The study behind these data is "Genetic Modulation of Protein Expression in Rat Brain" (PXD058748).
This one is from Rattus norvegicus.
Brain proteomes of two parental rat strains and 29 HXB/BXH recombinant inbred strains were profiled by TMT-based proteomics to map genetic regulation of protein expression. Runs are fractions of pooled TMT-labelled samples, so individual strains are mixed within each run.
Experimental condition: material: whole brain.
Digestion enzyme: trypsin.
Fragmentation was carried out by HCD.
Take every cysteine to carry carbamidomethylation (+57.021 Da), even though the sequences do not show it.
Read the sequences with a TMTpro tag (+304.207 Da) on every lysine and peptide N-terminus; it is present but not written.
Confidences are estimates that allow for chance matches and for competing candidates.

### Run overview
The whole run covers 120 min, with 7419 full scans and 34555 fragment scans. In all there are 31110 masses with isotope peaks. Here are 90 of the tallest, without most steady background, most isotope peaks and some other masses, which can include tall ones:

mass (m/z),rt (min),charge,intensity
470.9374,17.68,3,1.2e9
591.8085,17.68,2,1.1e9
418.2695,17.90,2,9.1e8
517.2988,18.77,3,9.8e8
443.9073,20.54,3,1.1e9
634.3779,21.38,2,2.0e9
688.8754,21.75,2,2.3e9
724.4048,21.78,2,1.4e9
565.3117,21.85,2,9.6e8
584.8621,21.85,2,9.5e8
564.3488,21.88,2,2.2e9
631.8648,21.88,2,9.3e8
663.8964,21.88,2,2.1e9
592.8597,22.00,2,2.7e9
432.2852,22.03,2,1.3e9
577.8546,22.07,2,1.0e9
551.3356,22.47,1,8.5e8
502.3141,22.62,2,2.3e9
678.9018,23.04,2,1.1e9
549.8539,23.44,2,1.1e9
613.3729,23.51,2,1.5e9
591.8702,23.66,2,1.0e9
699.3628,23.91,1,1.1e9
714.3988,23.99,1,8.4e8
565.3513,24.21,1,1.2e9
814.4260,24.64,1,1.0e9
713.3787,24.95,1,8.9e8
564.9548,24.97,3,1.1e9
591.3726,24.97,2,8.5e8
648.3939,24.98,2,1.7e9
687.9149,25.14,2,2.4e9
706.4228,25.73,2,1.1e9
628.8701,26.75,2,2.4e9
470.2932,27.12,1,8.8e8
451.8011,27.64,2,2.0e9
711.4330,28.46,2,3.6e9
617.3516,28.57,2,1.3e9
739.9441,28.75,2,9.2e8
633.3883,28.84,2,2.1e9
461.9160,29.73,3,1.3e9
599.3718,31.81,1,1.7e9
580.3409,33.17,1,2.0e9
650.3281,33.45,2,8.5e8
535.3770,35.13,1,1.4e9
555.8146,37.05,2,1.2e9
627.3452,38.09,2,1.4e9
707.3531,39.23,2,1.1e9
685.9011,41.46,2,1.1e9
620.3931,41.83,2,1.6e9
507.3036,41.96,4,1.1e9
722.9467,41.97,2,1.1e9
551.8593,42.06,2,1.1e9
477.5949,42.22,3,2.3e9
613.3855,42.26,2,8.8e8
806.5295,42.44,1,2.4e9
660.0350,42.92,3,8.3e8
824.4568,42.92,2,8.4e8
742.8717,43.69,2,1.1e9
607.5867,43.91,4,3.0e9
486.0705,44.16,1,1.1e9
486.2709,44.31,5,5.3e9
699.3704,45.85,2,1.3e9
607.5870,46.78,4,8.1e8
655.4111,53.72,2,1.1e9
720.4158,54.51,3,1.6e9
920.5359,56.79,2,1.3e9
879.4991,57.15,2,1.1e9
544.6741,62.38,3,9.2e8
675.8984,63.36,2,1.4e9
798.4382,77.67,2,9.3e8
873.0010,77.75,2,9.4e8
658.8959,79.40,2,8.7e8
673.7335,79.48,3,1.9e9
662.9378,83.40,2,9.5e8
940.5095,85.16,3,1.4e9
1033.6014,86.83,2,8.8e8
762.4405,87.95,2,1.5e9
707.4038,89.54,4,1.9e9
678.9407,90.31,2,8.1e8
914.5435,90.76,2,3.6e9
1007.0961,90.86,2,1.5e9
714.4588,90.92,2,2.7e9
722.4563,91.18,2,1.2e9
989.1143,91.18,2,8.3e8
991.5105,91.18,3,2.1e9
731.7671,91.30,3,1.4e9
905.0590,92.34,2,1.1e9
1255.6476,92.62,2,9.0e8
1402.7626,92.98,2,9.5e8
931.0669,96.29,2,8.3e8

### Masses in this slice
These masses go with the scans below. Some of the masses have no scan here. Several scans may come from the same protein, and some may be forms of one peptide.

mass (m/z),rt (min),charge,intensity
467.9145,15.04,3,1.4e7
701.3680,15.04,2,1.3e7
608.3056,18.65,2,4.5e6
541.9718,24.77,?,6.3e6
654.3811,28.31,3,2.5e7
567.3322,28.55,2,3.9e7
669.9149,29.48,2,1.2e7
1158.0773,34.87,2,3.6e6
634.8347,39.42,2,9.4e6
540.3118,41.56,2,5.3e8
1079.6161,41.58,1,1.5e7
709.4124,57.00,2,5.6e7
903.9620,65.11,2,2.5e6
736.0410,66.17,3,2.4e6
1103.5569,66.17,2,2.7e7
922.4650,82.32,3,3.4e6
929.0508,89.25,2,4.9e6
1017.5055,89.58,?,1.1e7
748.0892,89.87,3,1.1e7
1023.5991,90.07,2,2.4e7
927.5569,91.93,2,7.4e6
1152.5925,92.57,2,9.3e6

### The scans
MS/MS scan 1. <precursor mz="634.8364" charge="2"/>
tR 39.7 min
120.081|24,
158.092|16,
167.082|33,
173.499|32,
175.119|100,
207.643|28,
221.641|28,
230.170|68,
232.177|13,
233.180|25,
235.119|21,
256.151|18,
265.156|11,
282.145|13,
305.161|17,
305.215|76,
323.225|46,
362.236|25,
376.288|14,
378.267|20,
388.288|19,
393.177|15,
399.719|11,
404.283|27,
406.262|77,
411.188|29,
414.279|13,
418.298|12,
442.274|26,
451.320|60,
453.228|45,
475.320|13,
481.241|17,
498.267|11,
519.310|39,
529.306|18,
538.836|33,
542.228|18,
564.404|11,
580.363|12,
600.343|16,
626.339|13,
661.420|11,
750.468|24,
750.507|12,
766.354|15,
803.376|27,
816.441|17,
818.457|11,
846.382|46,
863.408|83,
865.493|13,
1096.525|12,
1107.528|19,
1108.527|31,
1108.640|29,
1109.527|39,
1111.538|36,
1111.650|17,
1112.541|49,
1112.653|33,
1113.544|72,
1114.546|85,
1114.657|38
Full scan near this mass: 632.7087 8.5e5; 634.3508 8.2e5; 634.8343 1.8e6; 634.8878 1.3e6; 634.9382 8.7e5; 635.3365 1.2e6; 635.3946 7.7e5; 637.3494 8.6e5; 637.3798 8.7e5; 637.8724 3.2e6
Possible sequences:
* TPPSEMFR 55%
From: Cysteine--tRNA ligase, cytoplasmic (Cars1, A6HYC6), if the peptide is right
Peak assignments: 120.08 immonium F, 158.09 y1-NH3+, 175.12 y1+, 282.15 int. PPS, 305.16 y2-NH3+, 305.22 intact tag, 378.27 a1+, 406.26 b1+, 411.19 int. PPSE, 453.23 y3+, 475.32 a2+, 542.23 int. PPSEM, 766.35 y6+, 816.44 b5+, 846.38 y7-NH3+, 863.41 y7+

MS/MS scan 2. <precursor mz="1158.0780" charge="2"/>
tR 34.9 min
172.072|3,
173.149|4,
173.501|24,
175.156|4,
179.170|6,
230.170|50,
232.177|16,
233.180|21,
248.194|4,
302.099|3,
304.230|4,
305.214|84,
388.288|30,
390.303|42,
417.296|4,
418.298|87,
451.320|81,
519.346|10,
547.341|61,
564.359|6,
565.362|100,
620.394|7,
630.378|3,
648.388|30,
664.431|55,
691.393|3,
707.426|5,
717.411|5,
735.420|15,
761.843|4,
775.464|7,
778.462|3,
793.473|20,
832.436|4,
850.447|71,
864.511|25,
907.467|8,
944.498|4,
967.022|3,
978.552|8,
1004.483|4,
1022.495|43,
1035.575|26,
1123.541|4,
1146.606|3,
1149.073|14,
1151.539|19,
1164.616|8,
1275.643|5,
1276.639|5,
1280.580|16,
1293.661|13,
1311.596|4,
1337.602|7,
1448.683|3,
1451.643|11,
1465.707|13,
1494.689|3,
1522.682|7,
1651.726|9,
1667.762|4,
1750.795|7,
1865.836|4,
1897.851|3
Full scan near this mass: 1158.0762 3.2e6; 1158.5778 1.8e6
Possible sequences:
* LETSDGDEEGNAEVNK 99%
From: Transient receptor potential cation channel subfamily V member 2 (Trpv2, Q9WUD2)
Peak assignments: 172.07 int. GN, 302.10 int. GDE, 305.21 intact tag, 390.30 a1+, 418.30 b1+, 451.32 y1+, 519.35 a2+, 547.34 b2+, 565.36 y2+, 620.39 a3+, 630.38 b3-H2O+, 648.39 b3+, 664.43 y3+, 707.43 a4+, 717.41 b4-H2O+, 735.42 b4+, 775.46 y4-H2O+, 793.47 y4+, 832.44 b5-H2O+, 850.45 b5+, 864.51 y5+, 907.47 b6+, 978.55 y6+, 1004.48 b7-H2O+, 1022.50 b7+, 1035.58 y7+, 1123.54 a8+, 1146.61 y8-H2O+, 1149.07 p-H2O++, 1151.54 b8+, 1164.62 y8+, 1275.64 y9-H2O+, 1276.64 y9-NH3+, 1280.58 b9+, 1293.66 y9+, 1337.60 b10+, 1448.68 y11-NH3+, 1451.64 b11+, 1465.71 y11+, 1494.69 a12+, 1522.68 b12+, 1651.73 b13+, 1667.76 y13+, 1750.80 b14+, 1897.85 y15+

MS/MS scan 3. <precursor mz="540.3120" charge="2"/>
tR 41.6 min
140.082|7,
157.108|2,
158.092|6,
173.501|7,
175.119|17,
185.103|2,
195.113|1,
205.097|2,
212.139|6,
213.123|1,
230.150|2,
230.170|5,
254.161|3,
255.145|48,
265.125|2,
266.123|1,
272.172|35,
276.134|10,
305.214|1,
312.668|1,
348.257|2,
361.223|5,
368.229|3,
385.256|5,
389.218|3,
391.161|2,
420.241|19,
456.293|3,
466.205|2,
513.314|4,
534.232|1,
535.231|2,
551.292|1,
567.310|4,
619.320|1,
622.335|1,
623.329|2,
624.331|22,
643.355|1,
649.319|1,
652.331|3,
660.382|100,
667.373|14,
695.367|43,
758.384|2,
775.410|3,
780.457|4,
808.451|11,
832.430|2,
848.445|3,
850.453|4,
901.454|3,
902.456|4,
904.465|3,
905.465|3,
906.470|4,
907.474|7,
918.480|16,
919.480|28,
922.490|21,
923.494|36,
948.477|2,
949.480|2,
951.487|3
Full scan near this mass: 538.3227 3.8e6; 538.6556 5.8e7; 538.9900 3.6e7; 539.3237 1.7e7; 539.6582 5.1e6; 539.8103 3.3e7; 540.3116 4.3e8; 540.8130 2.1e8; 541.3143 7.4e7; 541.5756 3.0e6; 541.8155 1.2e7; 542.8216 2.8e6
Possible sequences:
* DFGAIPR 99%
From: Dihydropyrimidinase-related protein 5 (Dpysl5, Q9JHU0)
Peak assignments: 157.11 y1-H2O+, 158.09 y1-NH3+, 175.12 y1+, 205.10 int. FG, 254.16 y2-H2O+, 255.15 y2-NH3+, 272.17 y2+, 276.13 int. FGA, 305.21 intact tag, 368.23 y3-NH3+, 385.26 y3+, 389.22 int. FGAI, 420.24 b1+, 456.29 y4+, 513.31 y5+, 567.31 b2+, 624.33 b3+, 643.36 y6-NH3+, 660.38 y6+, 667.37 a4+, 695.37 b4+, 780.46 a5+, 808.45 b5+

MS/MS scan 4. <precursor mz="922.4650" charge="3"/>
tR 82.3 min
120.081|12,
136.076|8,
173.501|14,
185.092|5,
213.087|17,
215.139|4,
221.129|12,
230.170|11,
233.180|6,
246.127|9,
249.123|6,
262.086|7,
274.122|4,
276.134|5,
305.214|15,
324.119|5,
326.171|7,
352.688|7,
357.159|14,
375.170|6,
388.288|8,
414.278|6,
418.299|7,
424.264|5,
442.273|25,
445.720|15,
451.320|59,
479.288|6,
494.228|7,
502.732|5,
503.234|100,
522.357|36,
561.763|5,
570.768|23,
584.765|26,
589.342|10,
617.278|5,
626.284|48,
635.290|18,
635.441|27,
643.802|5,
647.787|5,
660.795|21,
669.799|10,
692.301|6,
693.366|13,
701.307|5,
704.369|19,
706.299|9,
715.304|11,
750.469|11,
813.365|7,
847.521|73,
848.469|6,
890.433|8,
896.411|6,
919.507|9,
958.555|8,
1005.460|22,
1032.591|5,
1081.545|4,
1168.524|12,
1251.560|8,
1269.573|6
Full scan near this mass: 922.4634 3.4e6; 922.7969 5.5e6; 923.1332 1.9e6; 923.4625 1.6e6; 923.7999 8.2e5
Possible sequences:
* HFDGEDYTCITFQPDLAK 99%
From: DNA topoisomerase 2 (Top2b, A0A8I5Y7L4)
Peak assignments: 120.08 immonium F, 136.08 immonium Y, 185.09 int. PD-CO, 213.09 int. PD, 215.14 int. IT, 221.13 int. TF-CO, 246.13 int. CI-CO, 249.12 int. TF, 262.09 int. TC, 274.12 int. CI, 276.13 int. FQ, 305.21 intact tag, 326.17 int. PDL, 352.69 b3++, 357.16 int. TCI-H2O, 375.17 int. TCI, 414.28 a1+, 424.26 y5++, 442.27 b1+, 445.72 b5++, 451.32 y1+, 479.29 y6-H2O++, 494.23 b6-H2O++, 503.23 b6++, 522.36 y2+, 584.77 b7++, 589.34 b2+, 626.28 b8-H2O++, 635.29 b8++, 635.44 y3+, 704.37 b3+, 706.30 b9-H2O++, 715.30 b9++, 750.47 y4+, 813.37 b11-H2O++, 847.52 y5+, 890.43 b5+, 958.56 y6-NH3+, 1005.46 b6+, 1168.52 b7+, 1251.56 b8-H2O+, 1269.57 b8+

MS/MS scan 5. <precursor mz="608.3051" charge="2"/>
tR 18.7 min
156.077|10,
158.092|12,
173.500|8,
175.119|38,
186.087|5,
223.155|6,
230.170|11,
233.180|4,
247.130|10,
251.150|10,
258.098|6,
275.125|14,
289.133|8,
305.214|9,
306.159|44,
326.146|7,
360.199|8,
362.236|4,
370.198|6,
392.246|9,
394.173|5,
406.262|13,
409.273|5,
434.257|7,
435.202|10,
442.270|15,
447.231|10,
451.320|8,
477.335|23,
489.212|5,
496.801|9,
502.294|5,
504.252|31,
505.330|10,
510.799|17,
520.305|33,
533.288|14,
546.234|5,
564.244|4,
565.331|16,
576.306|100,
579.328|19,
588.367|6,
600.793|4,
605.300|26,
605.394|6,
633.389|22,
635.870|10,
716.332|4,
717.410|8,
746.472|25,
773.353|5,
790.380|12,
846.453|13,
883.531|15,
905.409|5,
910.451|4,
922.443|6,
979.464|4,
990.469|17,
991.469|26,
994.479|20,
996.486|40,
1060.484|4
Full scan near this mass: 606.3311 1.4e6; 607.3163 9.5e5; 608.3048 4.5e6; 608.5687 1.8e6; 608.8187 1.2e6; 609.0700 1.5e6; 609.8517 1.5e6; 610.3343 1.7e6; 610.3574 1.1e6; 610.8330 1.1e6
Possible sequences:
* TVM(ox)EEMR 99%
From: Cysteine--tRNA ligase, cytoplasmic (Cars1, A6HYC6)
Peak assignments: 158.09 y1-NH3+, 175.12 y1+, 289.13 y2-NH3+, 305.21 intact tag, 306.16 y2+, 406.26 b1+, 435.20 y3+, 477.34 a2+, 505.33 b2+, 546.23 y4-H2O+, 564.24 y4+, 576.31 p-CH4SO++, 588.37 b3-CH4SO+, 717.41 b4-CH4SO+, 846.45 b5-CH4SO+, 910.45 b5+

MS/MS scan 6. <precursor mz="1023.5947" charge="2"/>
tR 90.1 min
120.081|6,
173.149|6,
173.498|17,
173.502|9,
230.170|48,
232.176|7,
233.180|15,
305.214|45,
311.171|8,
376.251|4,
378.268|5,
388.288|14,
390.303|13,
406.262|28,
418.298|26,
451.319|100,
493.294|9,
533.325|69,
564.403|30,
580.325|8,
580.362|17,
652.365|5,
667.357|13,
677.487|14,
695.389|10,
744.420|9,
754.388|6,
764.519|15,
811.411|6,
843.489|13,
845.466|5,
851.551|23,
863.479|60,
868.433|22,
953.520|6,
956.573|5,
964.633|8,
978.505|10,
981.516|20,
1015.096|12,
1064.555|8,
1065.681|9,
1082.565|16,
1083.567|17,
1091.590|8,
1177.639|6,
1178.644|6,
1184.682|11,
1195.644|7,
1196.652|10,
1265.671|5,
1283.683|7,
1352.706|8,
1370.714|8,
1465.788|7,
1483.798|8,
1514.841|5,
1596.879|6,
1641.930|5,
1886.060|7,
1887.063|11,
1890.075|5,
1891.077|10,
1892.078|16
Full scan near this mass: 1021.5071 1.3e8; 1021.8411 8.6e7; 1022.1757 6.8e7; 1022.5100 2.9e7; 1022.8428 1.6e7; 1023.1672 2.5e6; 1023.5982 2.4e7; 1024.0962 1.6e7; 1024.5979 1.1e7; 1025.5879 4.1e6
Possible sequences:
* TSSSSGGLTISSLLK 90%
From: Vacuolar protein sorting-associated protein 53 homolog (Vps53, A6HGU5)
Peak assignments: 305.21 intact tag, 378.27 a1+, 406.26 b1+, 451.32 y1+, 493.29 b2+, 564.40 y2+, 580.33 b3+, 667.36 b4+, 677.49 y3+, 754.39 b5+, 764.52 y4+, 811.41 b6+, 851.55 y5+, 868.43 b7+, 953.52 a8+, 964.63 y6+, 981.52 b8+, 1064.56 b9-H2O+, 1065.68 y7+, 1082.57 b9+, 1083.57 b9+ isotope, 1177.64 b10-H2O+, 1178.64 b10-H2O+ isotope, 1195.64 b10+, 1196.65 b10+ isotope

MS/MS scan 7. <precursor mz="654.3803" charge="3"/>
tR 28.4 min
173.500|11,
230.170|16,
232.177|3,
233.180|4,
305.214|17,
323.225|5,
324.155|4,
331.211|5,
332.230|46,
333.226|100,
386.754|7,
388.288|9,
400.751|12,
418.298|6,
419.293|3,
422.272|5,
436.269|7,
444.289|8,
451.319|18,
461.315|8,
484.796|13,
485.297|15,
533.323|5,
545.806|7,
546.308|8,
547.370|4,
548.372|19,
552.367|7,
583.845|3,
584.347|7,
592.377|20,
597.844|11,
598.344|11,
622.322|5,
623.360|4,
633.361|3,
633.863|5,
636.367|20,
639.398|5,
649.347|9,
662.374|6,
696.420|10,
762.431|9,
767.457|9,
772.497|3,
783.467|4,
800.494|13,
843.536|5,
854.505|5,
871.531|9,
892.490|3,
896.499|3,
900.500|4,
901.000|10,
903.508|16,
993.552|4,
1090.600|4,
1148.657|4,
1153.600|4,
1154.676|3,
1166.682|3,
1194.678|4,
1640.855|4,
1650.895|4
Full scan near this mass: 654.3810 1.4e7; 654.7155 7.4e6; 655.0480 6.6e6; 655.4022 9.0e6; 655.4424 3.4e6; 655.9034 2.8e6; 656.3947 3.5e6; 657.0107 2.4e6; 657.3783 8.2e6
Possible sequences:
* RPLEAPPEAGSTK 99%
From: RNA-binding protein Nova-1 (Nova1, Q80WA4)
Peak assignments: 305.21 intact tag, 324.16 int. PPE, 400.75 b4++, 436.27 b5++, 451.32 y1+, 461.32 b1+, 484.80 b6++, 485.30 b6++ isotope, 533.32 b7++, 545.81 y8++, 546.31 y8++ isotope, 552.37 y2+, 597.84 b8++, 598.34 b8++ isotope, 633.36 b9++, 633.86 b9++ isotope, 639.40 y3+, 696.42 y4+, 767.46 y5+, 772.50 a4+, 783.47 b4-NH3+, 800.49 b4+, 843.54 a5+, 854.51 b5-NH3+, 871.53 b5+, 896.50 y6+, 993.55 y7+, 1090.60 y8+, 1166.68 a8+, 1194.68 b8+

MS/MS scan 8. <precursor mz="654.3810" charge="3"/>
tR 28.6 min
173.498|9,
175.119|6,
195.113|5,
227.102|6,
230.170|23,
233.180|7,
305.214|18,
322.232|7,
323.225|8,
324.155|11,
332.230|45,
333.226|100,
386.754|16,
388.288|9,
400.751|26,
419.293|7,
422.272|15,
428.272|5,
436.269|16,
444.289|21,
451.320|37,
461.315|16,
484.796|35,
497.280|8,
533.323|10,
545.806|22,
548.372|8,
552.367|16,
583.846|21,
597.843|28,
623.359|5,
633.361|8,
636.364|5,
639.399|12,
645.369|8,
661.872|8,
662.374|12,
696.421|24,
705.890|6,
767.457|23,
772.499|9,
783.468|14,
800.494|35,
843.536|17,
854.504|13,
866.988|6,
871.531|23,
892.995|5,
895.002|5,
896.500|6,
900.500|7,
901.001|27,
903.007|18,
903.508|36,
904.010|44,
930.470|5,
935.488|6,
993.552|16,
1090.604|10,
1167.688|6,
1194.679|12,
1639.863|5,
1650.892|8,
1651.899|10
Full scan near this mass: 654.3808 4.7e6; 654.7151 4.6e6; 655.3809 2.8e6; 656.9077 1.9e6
Same precursor as scan 7 and at about the same time. Shared peaks include that scan's y2+, y3+, y4+, y5+, y6+, y7+, y8+ and y8++.
Possible sequences:
* RPLEAPPEAGSTK 99%
From: RNA-binding protein Nova-1 (Nova1, Q80WA4)
Peak assignments: 195.11 int. PP, 227.10 int. PE, 305.21 intact tag, 324.16 int. PPE, 400.75 b4++, 436.27 b5++, 451.32 y1+, 461.32 b1+, 484.80 b6++, 497.28 y7++, 533.32 b7++, 545.81 y8++, 552.37 y2+, 597.84 b8++, 633.36 b9++, 639.40 y3+, 661.87 b10++, 662.37 b10++ isotope, 696.42 y4+, 767.46 y5+, 772.50 a4+, 783.47 b4-NH3+, 800.49 b4+, 843.54 a5+, 854.50 b5-NH3+, 871.53 b5+, 896.50 y6+, 993.55 y7+, 1090.60 y8+, 1194.68 b8+

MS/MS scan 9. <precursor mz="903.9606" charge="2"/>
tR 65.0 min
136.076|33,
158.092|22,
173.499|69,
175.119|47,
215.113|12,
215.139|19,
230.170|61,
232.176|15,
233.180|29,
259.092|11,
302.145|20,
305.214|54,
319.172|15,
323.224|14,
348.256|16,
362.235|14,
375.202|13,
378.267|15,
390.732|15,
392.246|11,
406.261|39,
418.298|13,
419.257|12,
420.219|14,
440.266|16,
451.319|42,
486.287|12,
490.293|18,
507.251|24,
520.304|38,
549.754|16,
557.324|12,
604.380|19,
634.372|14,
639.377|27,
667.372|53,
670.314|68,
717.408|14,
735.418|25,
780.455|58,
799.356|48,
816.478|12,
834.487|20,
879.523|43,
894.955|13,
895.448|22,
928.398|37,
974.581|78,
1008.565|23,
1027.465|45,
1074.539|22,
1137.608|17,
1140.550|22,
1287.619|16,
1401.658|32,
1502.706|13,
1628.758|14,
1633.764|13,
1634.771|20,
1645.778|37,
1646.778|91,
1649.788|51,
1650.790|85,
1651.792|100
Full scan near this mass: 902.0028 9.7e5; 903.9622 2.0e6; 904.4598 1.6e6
Possible sequences:
* TNFLVEEYSTSGR 99%
From: Sestrin 3 (Sesn3, A0ABK0LZQ4)
Peak assignments: 136.08 immonium Y, 158.09 y1-NH3+, 175.12 y1+, 215.11 y2-NH3+, 259.09 int. EE, 302.15 y3-NH3+, 305.21 intact tag, 319.17 y3+, 375.20 int. NFL, 378.27 a1+, 406.26 b1+, 420.22 y4+, 507.25 y5+, 520.30 b2+, 639.38 a3+, 667.37 b3+, 670.31 y6+, 780.46 b4+, 799.36 y7+, 879.52 b5+, 894.96 p-H2O++, 895.45 p-NH3++, 928.40 y8+, 1008.57 b6+, 1027.47 y9+, 1137.61 b7+, 1140.55 y10+, 1287.62 y11+, 1401.66 y12+

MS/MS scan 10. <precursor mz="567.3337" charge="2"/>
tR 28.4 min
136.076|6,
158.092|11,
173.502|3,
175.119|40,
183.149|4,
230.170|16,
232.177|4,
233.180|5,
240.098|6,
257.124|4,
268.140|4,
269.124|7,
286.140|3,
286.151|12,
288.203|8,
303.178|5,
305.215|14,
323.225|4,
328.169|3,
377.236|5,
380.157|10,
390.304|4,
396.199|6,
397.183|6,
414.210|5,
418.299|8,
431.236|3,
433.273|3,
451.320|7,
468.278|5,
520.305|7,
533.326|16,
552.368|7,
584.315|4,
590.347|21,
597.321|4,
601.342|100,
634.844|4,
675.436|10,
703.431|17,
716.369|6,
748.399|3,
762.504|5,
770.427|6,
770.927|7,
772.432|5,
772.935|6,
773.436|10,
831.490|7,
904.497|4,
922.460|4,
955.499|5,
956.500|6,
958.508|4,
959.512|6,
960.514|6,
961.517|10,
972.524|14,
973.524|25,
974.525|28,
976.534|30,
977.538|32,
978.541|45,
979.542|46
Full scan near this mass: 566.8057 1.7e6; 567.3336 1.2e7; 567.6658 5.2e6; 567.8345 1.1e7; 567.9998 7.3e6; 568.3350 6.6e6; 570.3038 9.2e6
Possible sequences:
* LDGLQQR 99%
From: Protein Niban 2 (Niban2, B4F7E8)
Peak assignments: 158.09 y1-NH3+, 175.12 y1+, 286.14 int. DGL, 286.15 y2-NH3+, 303.18 y2+, 305.22 intact tag, 390.30 a1+, 414.21 y3-NH3+, 418.30 b1+, 431.24 y3+, 533.33 b2+, 584.32 y5-NH3+, 590.35 b3+, 601.34 y5+, 675.44 a4+, 703.43 b4+, 716.37 y6+, 831.49 b5+

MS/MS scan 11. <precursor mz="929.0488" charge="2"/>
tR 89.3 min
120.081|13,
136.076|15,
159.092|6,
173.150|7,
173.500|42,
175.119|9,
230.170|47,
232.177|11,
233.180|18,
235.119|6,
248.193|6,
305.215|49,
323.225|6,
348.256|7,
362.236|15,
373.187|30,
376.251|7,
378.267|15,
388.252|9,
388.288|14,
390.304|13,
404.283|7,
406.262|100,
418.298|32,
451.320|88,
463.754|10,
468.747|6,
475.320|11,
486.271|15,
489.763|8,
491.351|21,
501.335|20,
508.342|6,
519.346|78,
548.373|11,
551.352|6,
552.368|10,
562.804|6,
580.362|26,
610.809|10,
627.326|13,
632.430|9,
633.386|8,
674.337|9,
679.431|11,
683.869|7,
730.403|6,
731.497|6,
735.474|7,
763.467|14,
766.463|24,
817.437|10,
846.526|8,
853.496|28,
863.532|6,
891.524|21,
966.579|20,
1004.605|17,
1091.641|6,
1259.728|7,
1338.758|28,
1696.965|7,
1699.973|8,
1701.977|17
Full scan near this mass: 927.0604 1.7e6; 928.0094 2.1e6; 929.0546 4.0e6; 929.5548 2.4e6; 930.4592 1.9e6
Possible sequences:
* TLPFQLSSVEK 99%
From: MORC family CW-type zinc finger 2 (Morc2, A0A0G2JWF7)
Peak assignments: 120.08 immonium F, 305.22 intact tag, 373.19 int. PFQ, 378.27 a1+, 406.26 b1+, 451.32 y1+, 486.27 int. LPFQ, 491.35 a2+, 501.34 b2-H2O+, 519.35 b2+, 580.36 y2+, 679.43 y3+, 735.47 a4+, 763.47 b4+, 766.46 y4+, 853.50 y5+, 863.53 a5+, 891.52 b5+, 966.58 y6+, 1004.61 b6+, 1091.64 b7+, 1259.73 b9-H2O+, 1338.76 y9+

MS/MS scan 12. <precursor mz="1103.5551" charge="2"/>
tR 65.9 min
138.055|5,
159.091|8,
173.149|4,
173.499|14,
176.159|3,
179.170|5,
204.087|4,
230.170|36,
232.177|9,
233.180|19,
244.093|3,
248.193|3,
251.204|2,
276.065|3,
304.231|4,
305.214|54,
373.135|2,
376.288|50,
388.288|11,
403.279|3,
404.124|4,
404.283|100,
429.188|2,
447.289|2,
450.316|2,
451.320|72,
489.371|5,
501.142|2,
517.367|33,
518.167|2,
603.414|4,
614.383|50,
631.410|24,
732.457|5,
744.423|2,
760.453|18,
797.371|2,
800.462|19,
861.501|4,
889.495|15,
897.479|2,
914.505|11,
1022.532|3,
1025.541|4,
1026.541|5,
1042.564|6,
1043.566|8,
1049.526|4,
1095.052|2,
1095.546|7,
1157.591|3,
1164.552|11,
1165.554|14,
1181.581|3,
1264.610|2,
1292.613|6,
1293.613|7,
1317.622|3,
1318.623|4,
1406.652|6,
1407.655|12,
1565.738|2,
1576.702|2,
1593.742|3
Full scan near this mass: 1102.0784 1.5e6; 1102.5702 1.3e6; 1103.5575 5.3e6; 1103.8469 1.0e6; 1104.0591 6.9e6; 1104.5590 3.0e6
Possible sequences:
* VLNEECDQNWYK 99%
From: Growth factor receptor-bound protein 2 (Grb2, P62994)
Peak assignments: 159.09 immonium W, 244.09 int. NE, 276.07 int. CD, 305.21 intact tag, 373.14 int. NEE, 376.29 a1+, 404.12 int. CDQ, 404.28 b1+, 429.19 int. QNW, 451.32 y1+, 489.37 a2+, 517.37 b2+, 518.17 int. CDQN, 603.41 a3+, 614.38 y2+, 631.41 b3+, 732.46 a4+, 760.45 b4+, 800.46 y3+, 861.50 a5+, 889.50 b5+, 897.48 y4-NH3+, 914.51 y4+, 1025.54 y5-NH3+, 1026.54 y5-NH3+ isotope, 1042.56 y5+, 1043.57 y5+ isotope, 1049.53 b6+, 1095.05 p-NH3++, 1157.59 y6+, 1164.55 b7+, 1165.55 b7+ isotope, 1264.61 a8+, 1292.61 b8+, 1293.61 b8+ isotope, 1317.62 y7+, 1318.62 y7+ isotope, 1406.65 b9+

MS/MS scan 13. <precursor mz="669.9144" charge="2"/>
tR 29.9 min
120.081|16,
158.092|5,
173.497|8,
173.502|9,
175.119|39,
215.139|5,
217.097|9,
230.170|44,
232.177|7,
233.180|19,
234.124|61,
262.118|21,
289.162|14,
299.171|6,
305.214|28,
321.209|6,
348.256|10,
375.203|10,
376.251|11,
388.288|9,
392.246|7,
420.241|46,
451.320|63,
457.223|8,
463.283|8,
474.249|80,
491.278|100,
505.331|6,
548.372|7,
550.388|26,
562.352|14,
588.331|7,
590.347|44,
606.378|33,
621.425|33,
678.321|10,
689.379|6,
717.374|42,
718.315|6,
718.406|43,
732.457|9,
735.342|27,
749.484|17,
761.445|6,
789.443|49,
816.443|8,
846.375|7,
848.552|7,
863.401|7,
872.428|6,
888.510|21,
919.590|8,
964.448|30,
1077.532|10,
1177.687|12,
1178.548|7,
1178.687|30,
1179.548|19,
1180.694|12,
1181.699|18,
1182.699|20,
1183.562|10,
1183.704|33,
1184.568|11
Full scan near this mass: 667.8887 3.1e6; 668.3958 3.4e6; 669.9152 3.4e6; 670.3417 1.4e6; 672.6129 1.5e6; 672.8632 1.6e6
Possible sequences:
* DAVQAVK 99%
From: Protein odr-4 homolog (Odr4, A0A8I6AVP7)
Peak assignments: 299.17 int. AVQ, 305.21 intact tag, 392.25 a1+, 420.24 b1+, 451.32 y1+, 463.28 a2+, 491.28 b2+, 550.39 y2+, 562.35 a3+, 590.35 b3+, 621.43 y3+, 718.41 b4+, 732.46 y4-NH3+, 749.48 y4+, 761.45 a5+, 789.44 b5+, 848.55 y5+, 888.51 b6+, 919.59 y6+

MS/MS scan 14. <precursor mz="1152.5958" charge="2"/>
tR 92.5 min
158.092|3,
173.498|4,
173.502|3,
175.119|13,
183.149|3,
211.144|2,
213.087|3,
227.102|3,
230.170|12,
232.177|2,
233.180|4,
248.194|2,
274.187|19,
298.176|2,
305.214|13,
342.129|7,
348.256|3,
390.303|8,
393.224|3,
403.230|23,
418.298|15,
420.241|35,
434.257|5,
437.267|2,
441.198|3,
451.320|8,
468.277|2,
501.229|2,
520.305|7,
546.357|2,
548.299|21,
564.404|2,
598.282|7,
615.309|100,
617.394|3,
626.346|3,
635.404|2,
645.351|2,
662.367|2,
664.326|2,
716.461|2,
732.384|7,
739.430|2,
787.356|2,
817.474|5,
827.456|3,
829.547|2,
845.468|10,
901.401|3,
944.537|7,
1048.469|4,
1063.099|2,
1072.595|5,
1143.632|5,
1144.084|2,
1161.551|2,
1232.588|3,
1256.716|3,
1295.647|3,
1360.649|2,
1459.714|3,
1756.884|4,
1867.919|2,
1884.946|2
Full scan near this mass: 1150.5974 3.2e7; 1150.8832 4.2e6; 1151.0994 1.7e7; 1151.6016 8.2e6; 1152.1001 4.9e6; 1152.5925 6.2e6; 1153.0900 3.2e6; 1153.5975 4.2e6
Possible sequences:
* DQPSLVQAIFNGDPDEVR 99%
From: Serine/threonine-protein phosphatase 6 regulatory ankyrin repeat subunit A (Ankrd28, A0A8I5ZRD0)
Peak assignments: 158.09 y1-NH3+, 175.12 y1+, 213.09 int. DP, 274.19 y2+, 298.18 int. PSL, 305.21 intact tag, 342.13 int. PDE, 403.23 y3+, 420.24 b1+, 441.20 int. PDEV, 501.23 y4-NH3+, 520.31 a2+, 548.30 b2+, 598.28 y5-NH3+, 615.31 y5+, 645.35 b3+, 732.38 b4+, 787.36 y7+, 817.47 a5+, 827.46 b5-H2O+, 845.47 b5+, 901.40 y8+, 944.54 b6+, 1048.47 y9+, 1072.60 b7+, 1143.63 b8+, 1144.08 p-NH3++, 1161.55 y10+, 1232.59 y11+, 1256.72 b9+, 1360.65 y12+, 1459.71 y13+, 1756.88 y16+, 1867.92 y17-NH3+, 1884.95 y17+

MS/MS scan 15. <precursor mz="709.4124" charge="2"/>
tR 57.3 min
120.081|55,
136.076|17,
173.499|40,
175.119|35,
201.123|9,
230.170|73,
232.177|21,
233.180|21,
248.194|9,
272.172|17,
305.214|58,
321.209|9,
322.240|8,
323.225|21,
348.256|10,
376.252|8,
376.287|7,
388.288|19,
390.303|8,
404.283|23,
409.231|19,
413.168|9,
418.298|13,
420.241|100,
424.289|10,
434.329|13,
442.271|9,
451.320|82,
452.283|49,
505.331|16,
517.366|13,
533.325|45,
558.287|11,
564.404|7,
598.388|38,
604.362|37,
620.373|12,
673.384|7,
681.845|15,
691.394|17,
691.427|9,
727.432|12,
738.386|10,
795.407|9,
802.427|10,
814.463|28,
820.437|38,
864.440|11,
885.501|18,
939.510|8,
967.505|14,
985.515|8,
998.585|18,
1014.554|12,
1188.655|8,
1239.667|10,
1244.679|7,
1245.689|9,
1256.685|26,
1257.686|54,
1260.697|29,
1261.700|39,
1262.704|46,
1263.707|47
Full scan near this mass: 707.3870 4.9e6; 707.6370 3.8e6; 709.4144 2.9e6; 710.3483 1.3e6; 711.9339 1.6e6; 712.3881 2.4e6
Possible sequences:
* DIASEFK 99%
From: Similar to RIKEN cDNA 5730596K20 (Predicted) (RGD1309871_predicted, A6HZQ2)
Peak assignments: 120.08 immonium F, 305.21 intact tag, 420.24 b1+, 451.32 y1+, 505.33 a2+, 533.33 b2+, 598.39 y2+, 604.36 b3+, 673.38 b4-H2O+, 691.39 b4+, 727.43 y3+, 802.43 b5-H2O+, 814.46 y4+, 820.44 b5+, 885.50 y5+, 939.51 a6+, 967.51 b6+, 998.59 y6+

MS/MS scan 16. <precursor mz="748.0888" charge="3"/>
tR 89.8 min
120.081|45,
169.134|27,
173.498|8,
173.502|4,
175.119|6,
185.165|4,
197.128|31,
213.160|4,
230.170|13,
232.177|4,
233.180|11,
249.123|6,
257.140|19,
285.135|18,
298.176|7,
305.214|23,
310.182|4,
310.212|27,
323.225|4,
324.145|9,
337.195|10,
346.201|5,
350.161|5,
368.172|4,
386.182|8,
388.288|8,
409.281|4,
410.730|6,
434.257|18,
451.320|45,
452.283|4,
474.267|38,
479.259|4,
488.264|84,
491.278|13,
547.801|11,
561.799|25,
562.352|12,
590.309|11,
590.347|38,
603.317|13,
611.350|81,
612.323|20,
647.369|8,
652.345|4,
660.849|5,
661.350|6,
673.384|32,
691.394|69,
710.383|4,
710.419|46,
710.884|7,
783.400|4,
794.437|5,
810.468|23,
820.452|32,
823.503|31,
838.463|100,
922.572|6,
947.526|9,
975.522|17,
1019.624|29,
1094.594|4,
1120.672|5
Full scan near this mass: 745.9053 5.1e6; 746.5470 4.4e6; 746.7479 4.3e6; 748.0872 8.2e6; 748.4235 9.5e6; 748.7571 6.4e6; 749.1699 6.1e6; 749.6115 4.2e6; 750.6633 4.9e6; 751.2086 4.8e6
Possible sequences:
* EGVTFHFTPVLVCK 99%
From: ADP-dependent glucokinase (Adpgk, G3V784)
Peak assignments: 120.08 immonium F, 169.13 int. PV-CO, 185.17 int. VL-CO, 197.13 int. PV, 213.16 int. VL, 249.12 int. TF, 257.14 int. FH-CO, 285.14 int. FH, 298.18 int. TPV, 305.21 intact tag, 310.21 int. PVL, 368.17 int. TFH-H2O, 386.18 int. TFH, 409.28 int. PVLV, 434.26 b1+, 451.32 y1+, 479.26 b6-H2O++, 488.26 b6++, 491.28 b2+, 561.80 b7++, 562.35 a3+, 590.35 b3+, 603.32 b8-H2O++, 611.35 y2+, 612.32 b8++, 660.85 b9++, 661.35 b9++ isotope, 673.38 b4-H2O+, 691.39 b4+, 710.38 b10++, 710.42 y3+, 810.47 a5+, 820.45 b5-H2O+, 823.50 y4+, 838.46 b5+, 922.57 y5+, 947.53 a6+, 975.52 b6+, 1019.62 y6+, 1120.67 y7+

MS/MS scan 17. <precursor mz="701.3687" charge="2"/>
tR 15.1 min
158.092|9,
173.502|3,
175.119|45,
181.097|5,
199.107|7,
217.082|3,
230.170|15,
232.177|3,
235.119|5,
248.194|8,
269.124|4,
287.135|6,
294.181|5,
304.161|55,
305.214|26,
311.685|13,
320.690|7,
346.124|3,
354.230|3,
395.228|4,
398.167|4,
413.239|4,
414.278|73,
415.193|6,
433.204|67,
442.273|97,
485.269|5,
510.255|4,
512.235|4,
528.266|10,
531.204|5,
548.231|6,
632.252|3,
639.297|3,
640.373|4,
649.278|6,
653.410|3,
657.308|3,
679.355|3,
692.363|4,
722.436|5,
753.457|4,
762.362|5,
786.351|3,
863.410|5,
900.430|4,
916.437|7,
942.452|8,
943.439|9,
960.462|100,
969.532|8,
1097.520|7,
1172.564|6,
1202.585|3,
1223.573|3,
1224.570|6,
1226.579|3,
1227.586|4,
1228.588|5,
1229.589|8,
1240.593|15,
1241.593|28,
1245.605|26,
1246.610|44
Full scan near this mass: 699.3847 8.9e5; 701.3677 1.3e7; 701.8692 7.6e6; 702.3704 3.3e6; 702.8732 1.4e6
Possible sequences:
* HPTITDEER 99%
From: Vesicular glutamate transporter 2 (Slc17a6, Q9JI12)
Peak assignments: 158.09 y1-NH3+, 175.12 y1+, 181.10 int. PT-H2O, 199.11 int. PT, 217.08 int. TD, 287.14 y2-NH3+, 304.16 y2+, 305.21 intact tag, 346.12 int. TDE, 413.24 int. PTIT, 414.28 a1+, 415.19 y3-H2O+, 433.20 y3+, 442.27 b1+, 485.27 b6++, 528.27 int. PTITD, 531.20 y4-NH3+, 548.23 y4+, 632.25 y5-NH3+, 640.37 b3+, 649.28 y5+, 657.31 int. PTITDE, 692.36 p-H2O++, 753.46 b4+, 762.36 y6+, 863.41 y7+, 942.45 y8-H2O+, 943.44 y8-NH3+, 960.46 y8+, 969.53 b6+

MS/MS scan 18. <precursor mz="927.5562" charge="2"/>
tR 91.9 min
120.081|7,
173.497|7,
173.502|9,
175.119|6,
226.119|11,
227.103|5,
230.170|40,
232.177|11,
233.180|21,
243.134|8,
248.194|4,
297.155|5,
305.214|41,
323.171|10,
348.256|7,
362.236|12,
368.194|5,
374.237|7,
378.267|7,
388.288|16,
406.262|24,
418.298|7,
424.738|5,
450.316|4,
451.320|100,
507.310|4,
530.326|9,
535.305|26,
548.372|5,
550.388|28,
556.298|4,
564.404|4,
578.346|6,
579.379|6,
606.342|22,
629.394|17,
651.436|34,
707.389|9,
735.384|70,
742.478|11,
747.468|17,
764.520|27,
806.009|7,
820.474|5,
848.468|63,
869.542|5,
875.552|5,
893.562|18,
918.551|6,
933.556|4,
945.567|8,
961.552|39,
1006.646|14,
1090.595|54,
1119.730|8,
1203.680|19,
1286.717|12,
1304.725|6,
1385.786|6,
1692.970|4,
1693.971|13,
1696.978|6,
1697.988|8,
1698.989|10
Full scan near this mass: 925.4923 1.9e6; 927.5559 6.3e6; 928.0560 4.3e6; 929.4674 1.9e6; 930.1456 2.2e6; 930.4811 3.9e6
Possible sequences:
* TEAELLELTVK 99%
From: Carboxylesterase 1C (Ces1c, P10959)
Peak assignments: 243.13 int. EL, 305.21 intact tag, 378.27 a1+, 406.26 b1+, 451.32 y1+, 507.31 a2+, 535.31 b2+, 550.39 y2+, 578.35 a3+, 606.34 b3+, 651.44 y3+, 707.39 a4+, 735.38 b4+, 764.52 y4+, 820.47 a5+, 848.47 b5+, 875.55 y5-H2O+, 893.56 y5+, 918.55 p-H2O++, 933.56 a6+, 961.55 b6+, 1006.65 y6+, 1090.60 b7+, 1119.73 y7+, 1203.68 b8+, 1286.72 b9-H2O+, 1304.73 b9+, 1385.79 b10-H2O+

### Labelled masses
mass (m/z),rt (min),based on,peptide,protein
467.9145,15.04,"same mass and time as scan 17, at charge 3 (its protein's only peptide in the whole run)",HPTITDEER,Slc17a6 (rests on one peptide)
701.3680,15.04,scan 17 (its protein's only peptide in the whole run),HPTITDEER,Slc17a6 (rests on one peptide)
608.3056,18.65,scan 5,TVM(ox)EEMR,Cars1
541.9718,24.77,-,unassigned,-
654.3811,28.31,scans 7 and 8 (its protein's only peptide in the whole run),RPLEAPPEAGSTK,Nova1 (rests on one peptide)
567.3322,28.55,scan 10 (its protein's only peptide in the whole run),LDGLQQR,Niban2 (rests on one peptide)
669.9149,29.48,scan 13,DAVQAVK,Odr4
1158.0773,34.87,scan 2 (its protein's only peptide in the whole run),LETSDGDEEGNAEVNK,Trpv2 (rests on one peptide)
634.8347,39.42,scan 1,TPPSEMFR (uncertain),"Cars1, if the peptide is right"
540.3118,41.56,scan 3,DFGAIPR,Dpysl5
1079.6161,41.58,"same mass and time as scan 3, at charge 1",DFGAIPR,Dpysl5
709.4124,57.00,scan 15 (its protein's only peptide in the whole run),DIASEFK,Similar to RIKEN cDNA 5730596K20 (Predicted) (A6HZQ2) (rests on one peptide)
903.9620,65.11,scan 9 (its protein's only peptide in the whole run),TNFLVEEYSTSGR,Sesn3 (rests on one peptide)
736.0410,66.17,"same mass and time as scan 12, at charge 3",VLNEECDQNWYK,Grb2
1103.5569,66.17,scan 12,VLNEECDQNWYK,Grb2
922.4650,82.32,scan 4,HFDGEDYTCITFQPDLAK,Top2b
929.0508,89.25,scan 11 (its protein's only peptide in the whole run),TLPFQLSSVEK,Morc2 (rests on one peptide)
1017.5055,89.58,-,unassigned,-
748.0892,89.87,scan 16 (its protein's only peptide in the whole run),EGVTFHFTPVLVCK,Adpgk (rests on one peptide)
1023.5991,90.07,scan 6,TSSSSGGLTISSLLK,Vps53
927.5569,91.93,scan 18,TEAELLELTVK,Ces1c
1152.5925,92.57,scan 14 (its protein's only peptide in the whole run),DQPSLVQAIFNGDPDEVR,Ankrd28 (rests on one peptide)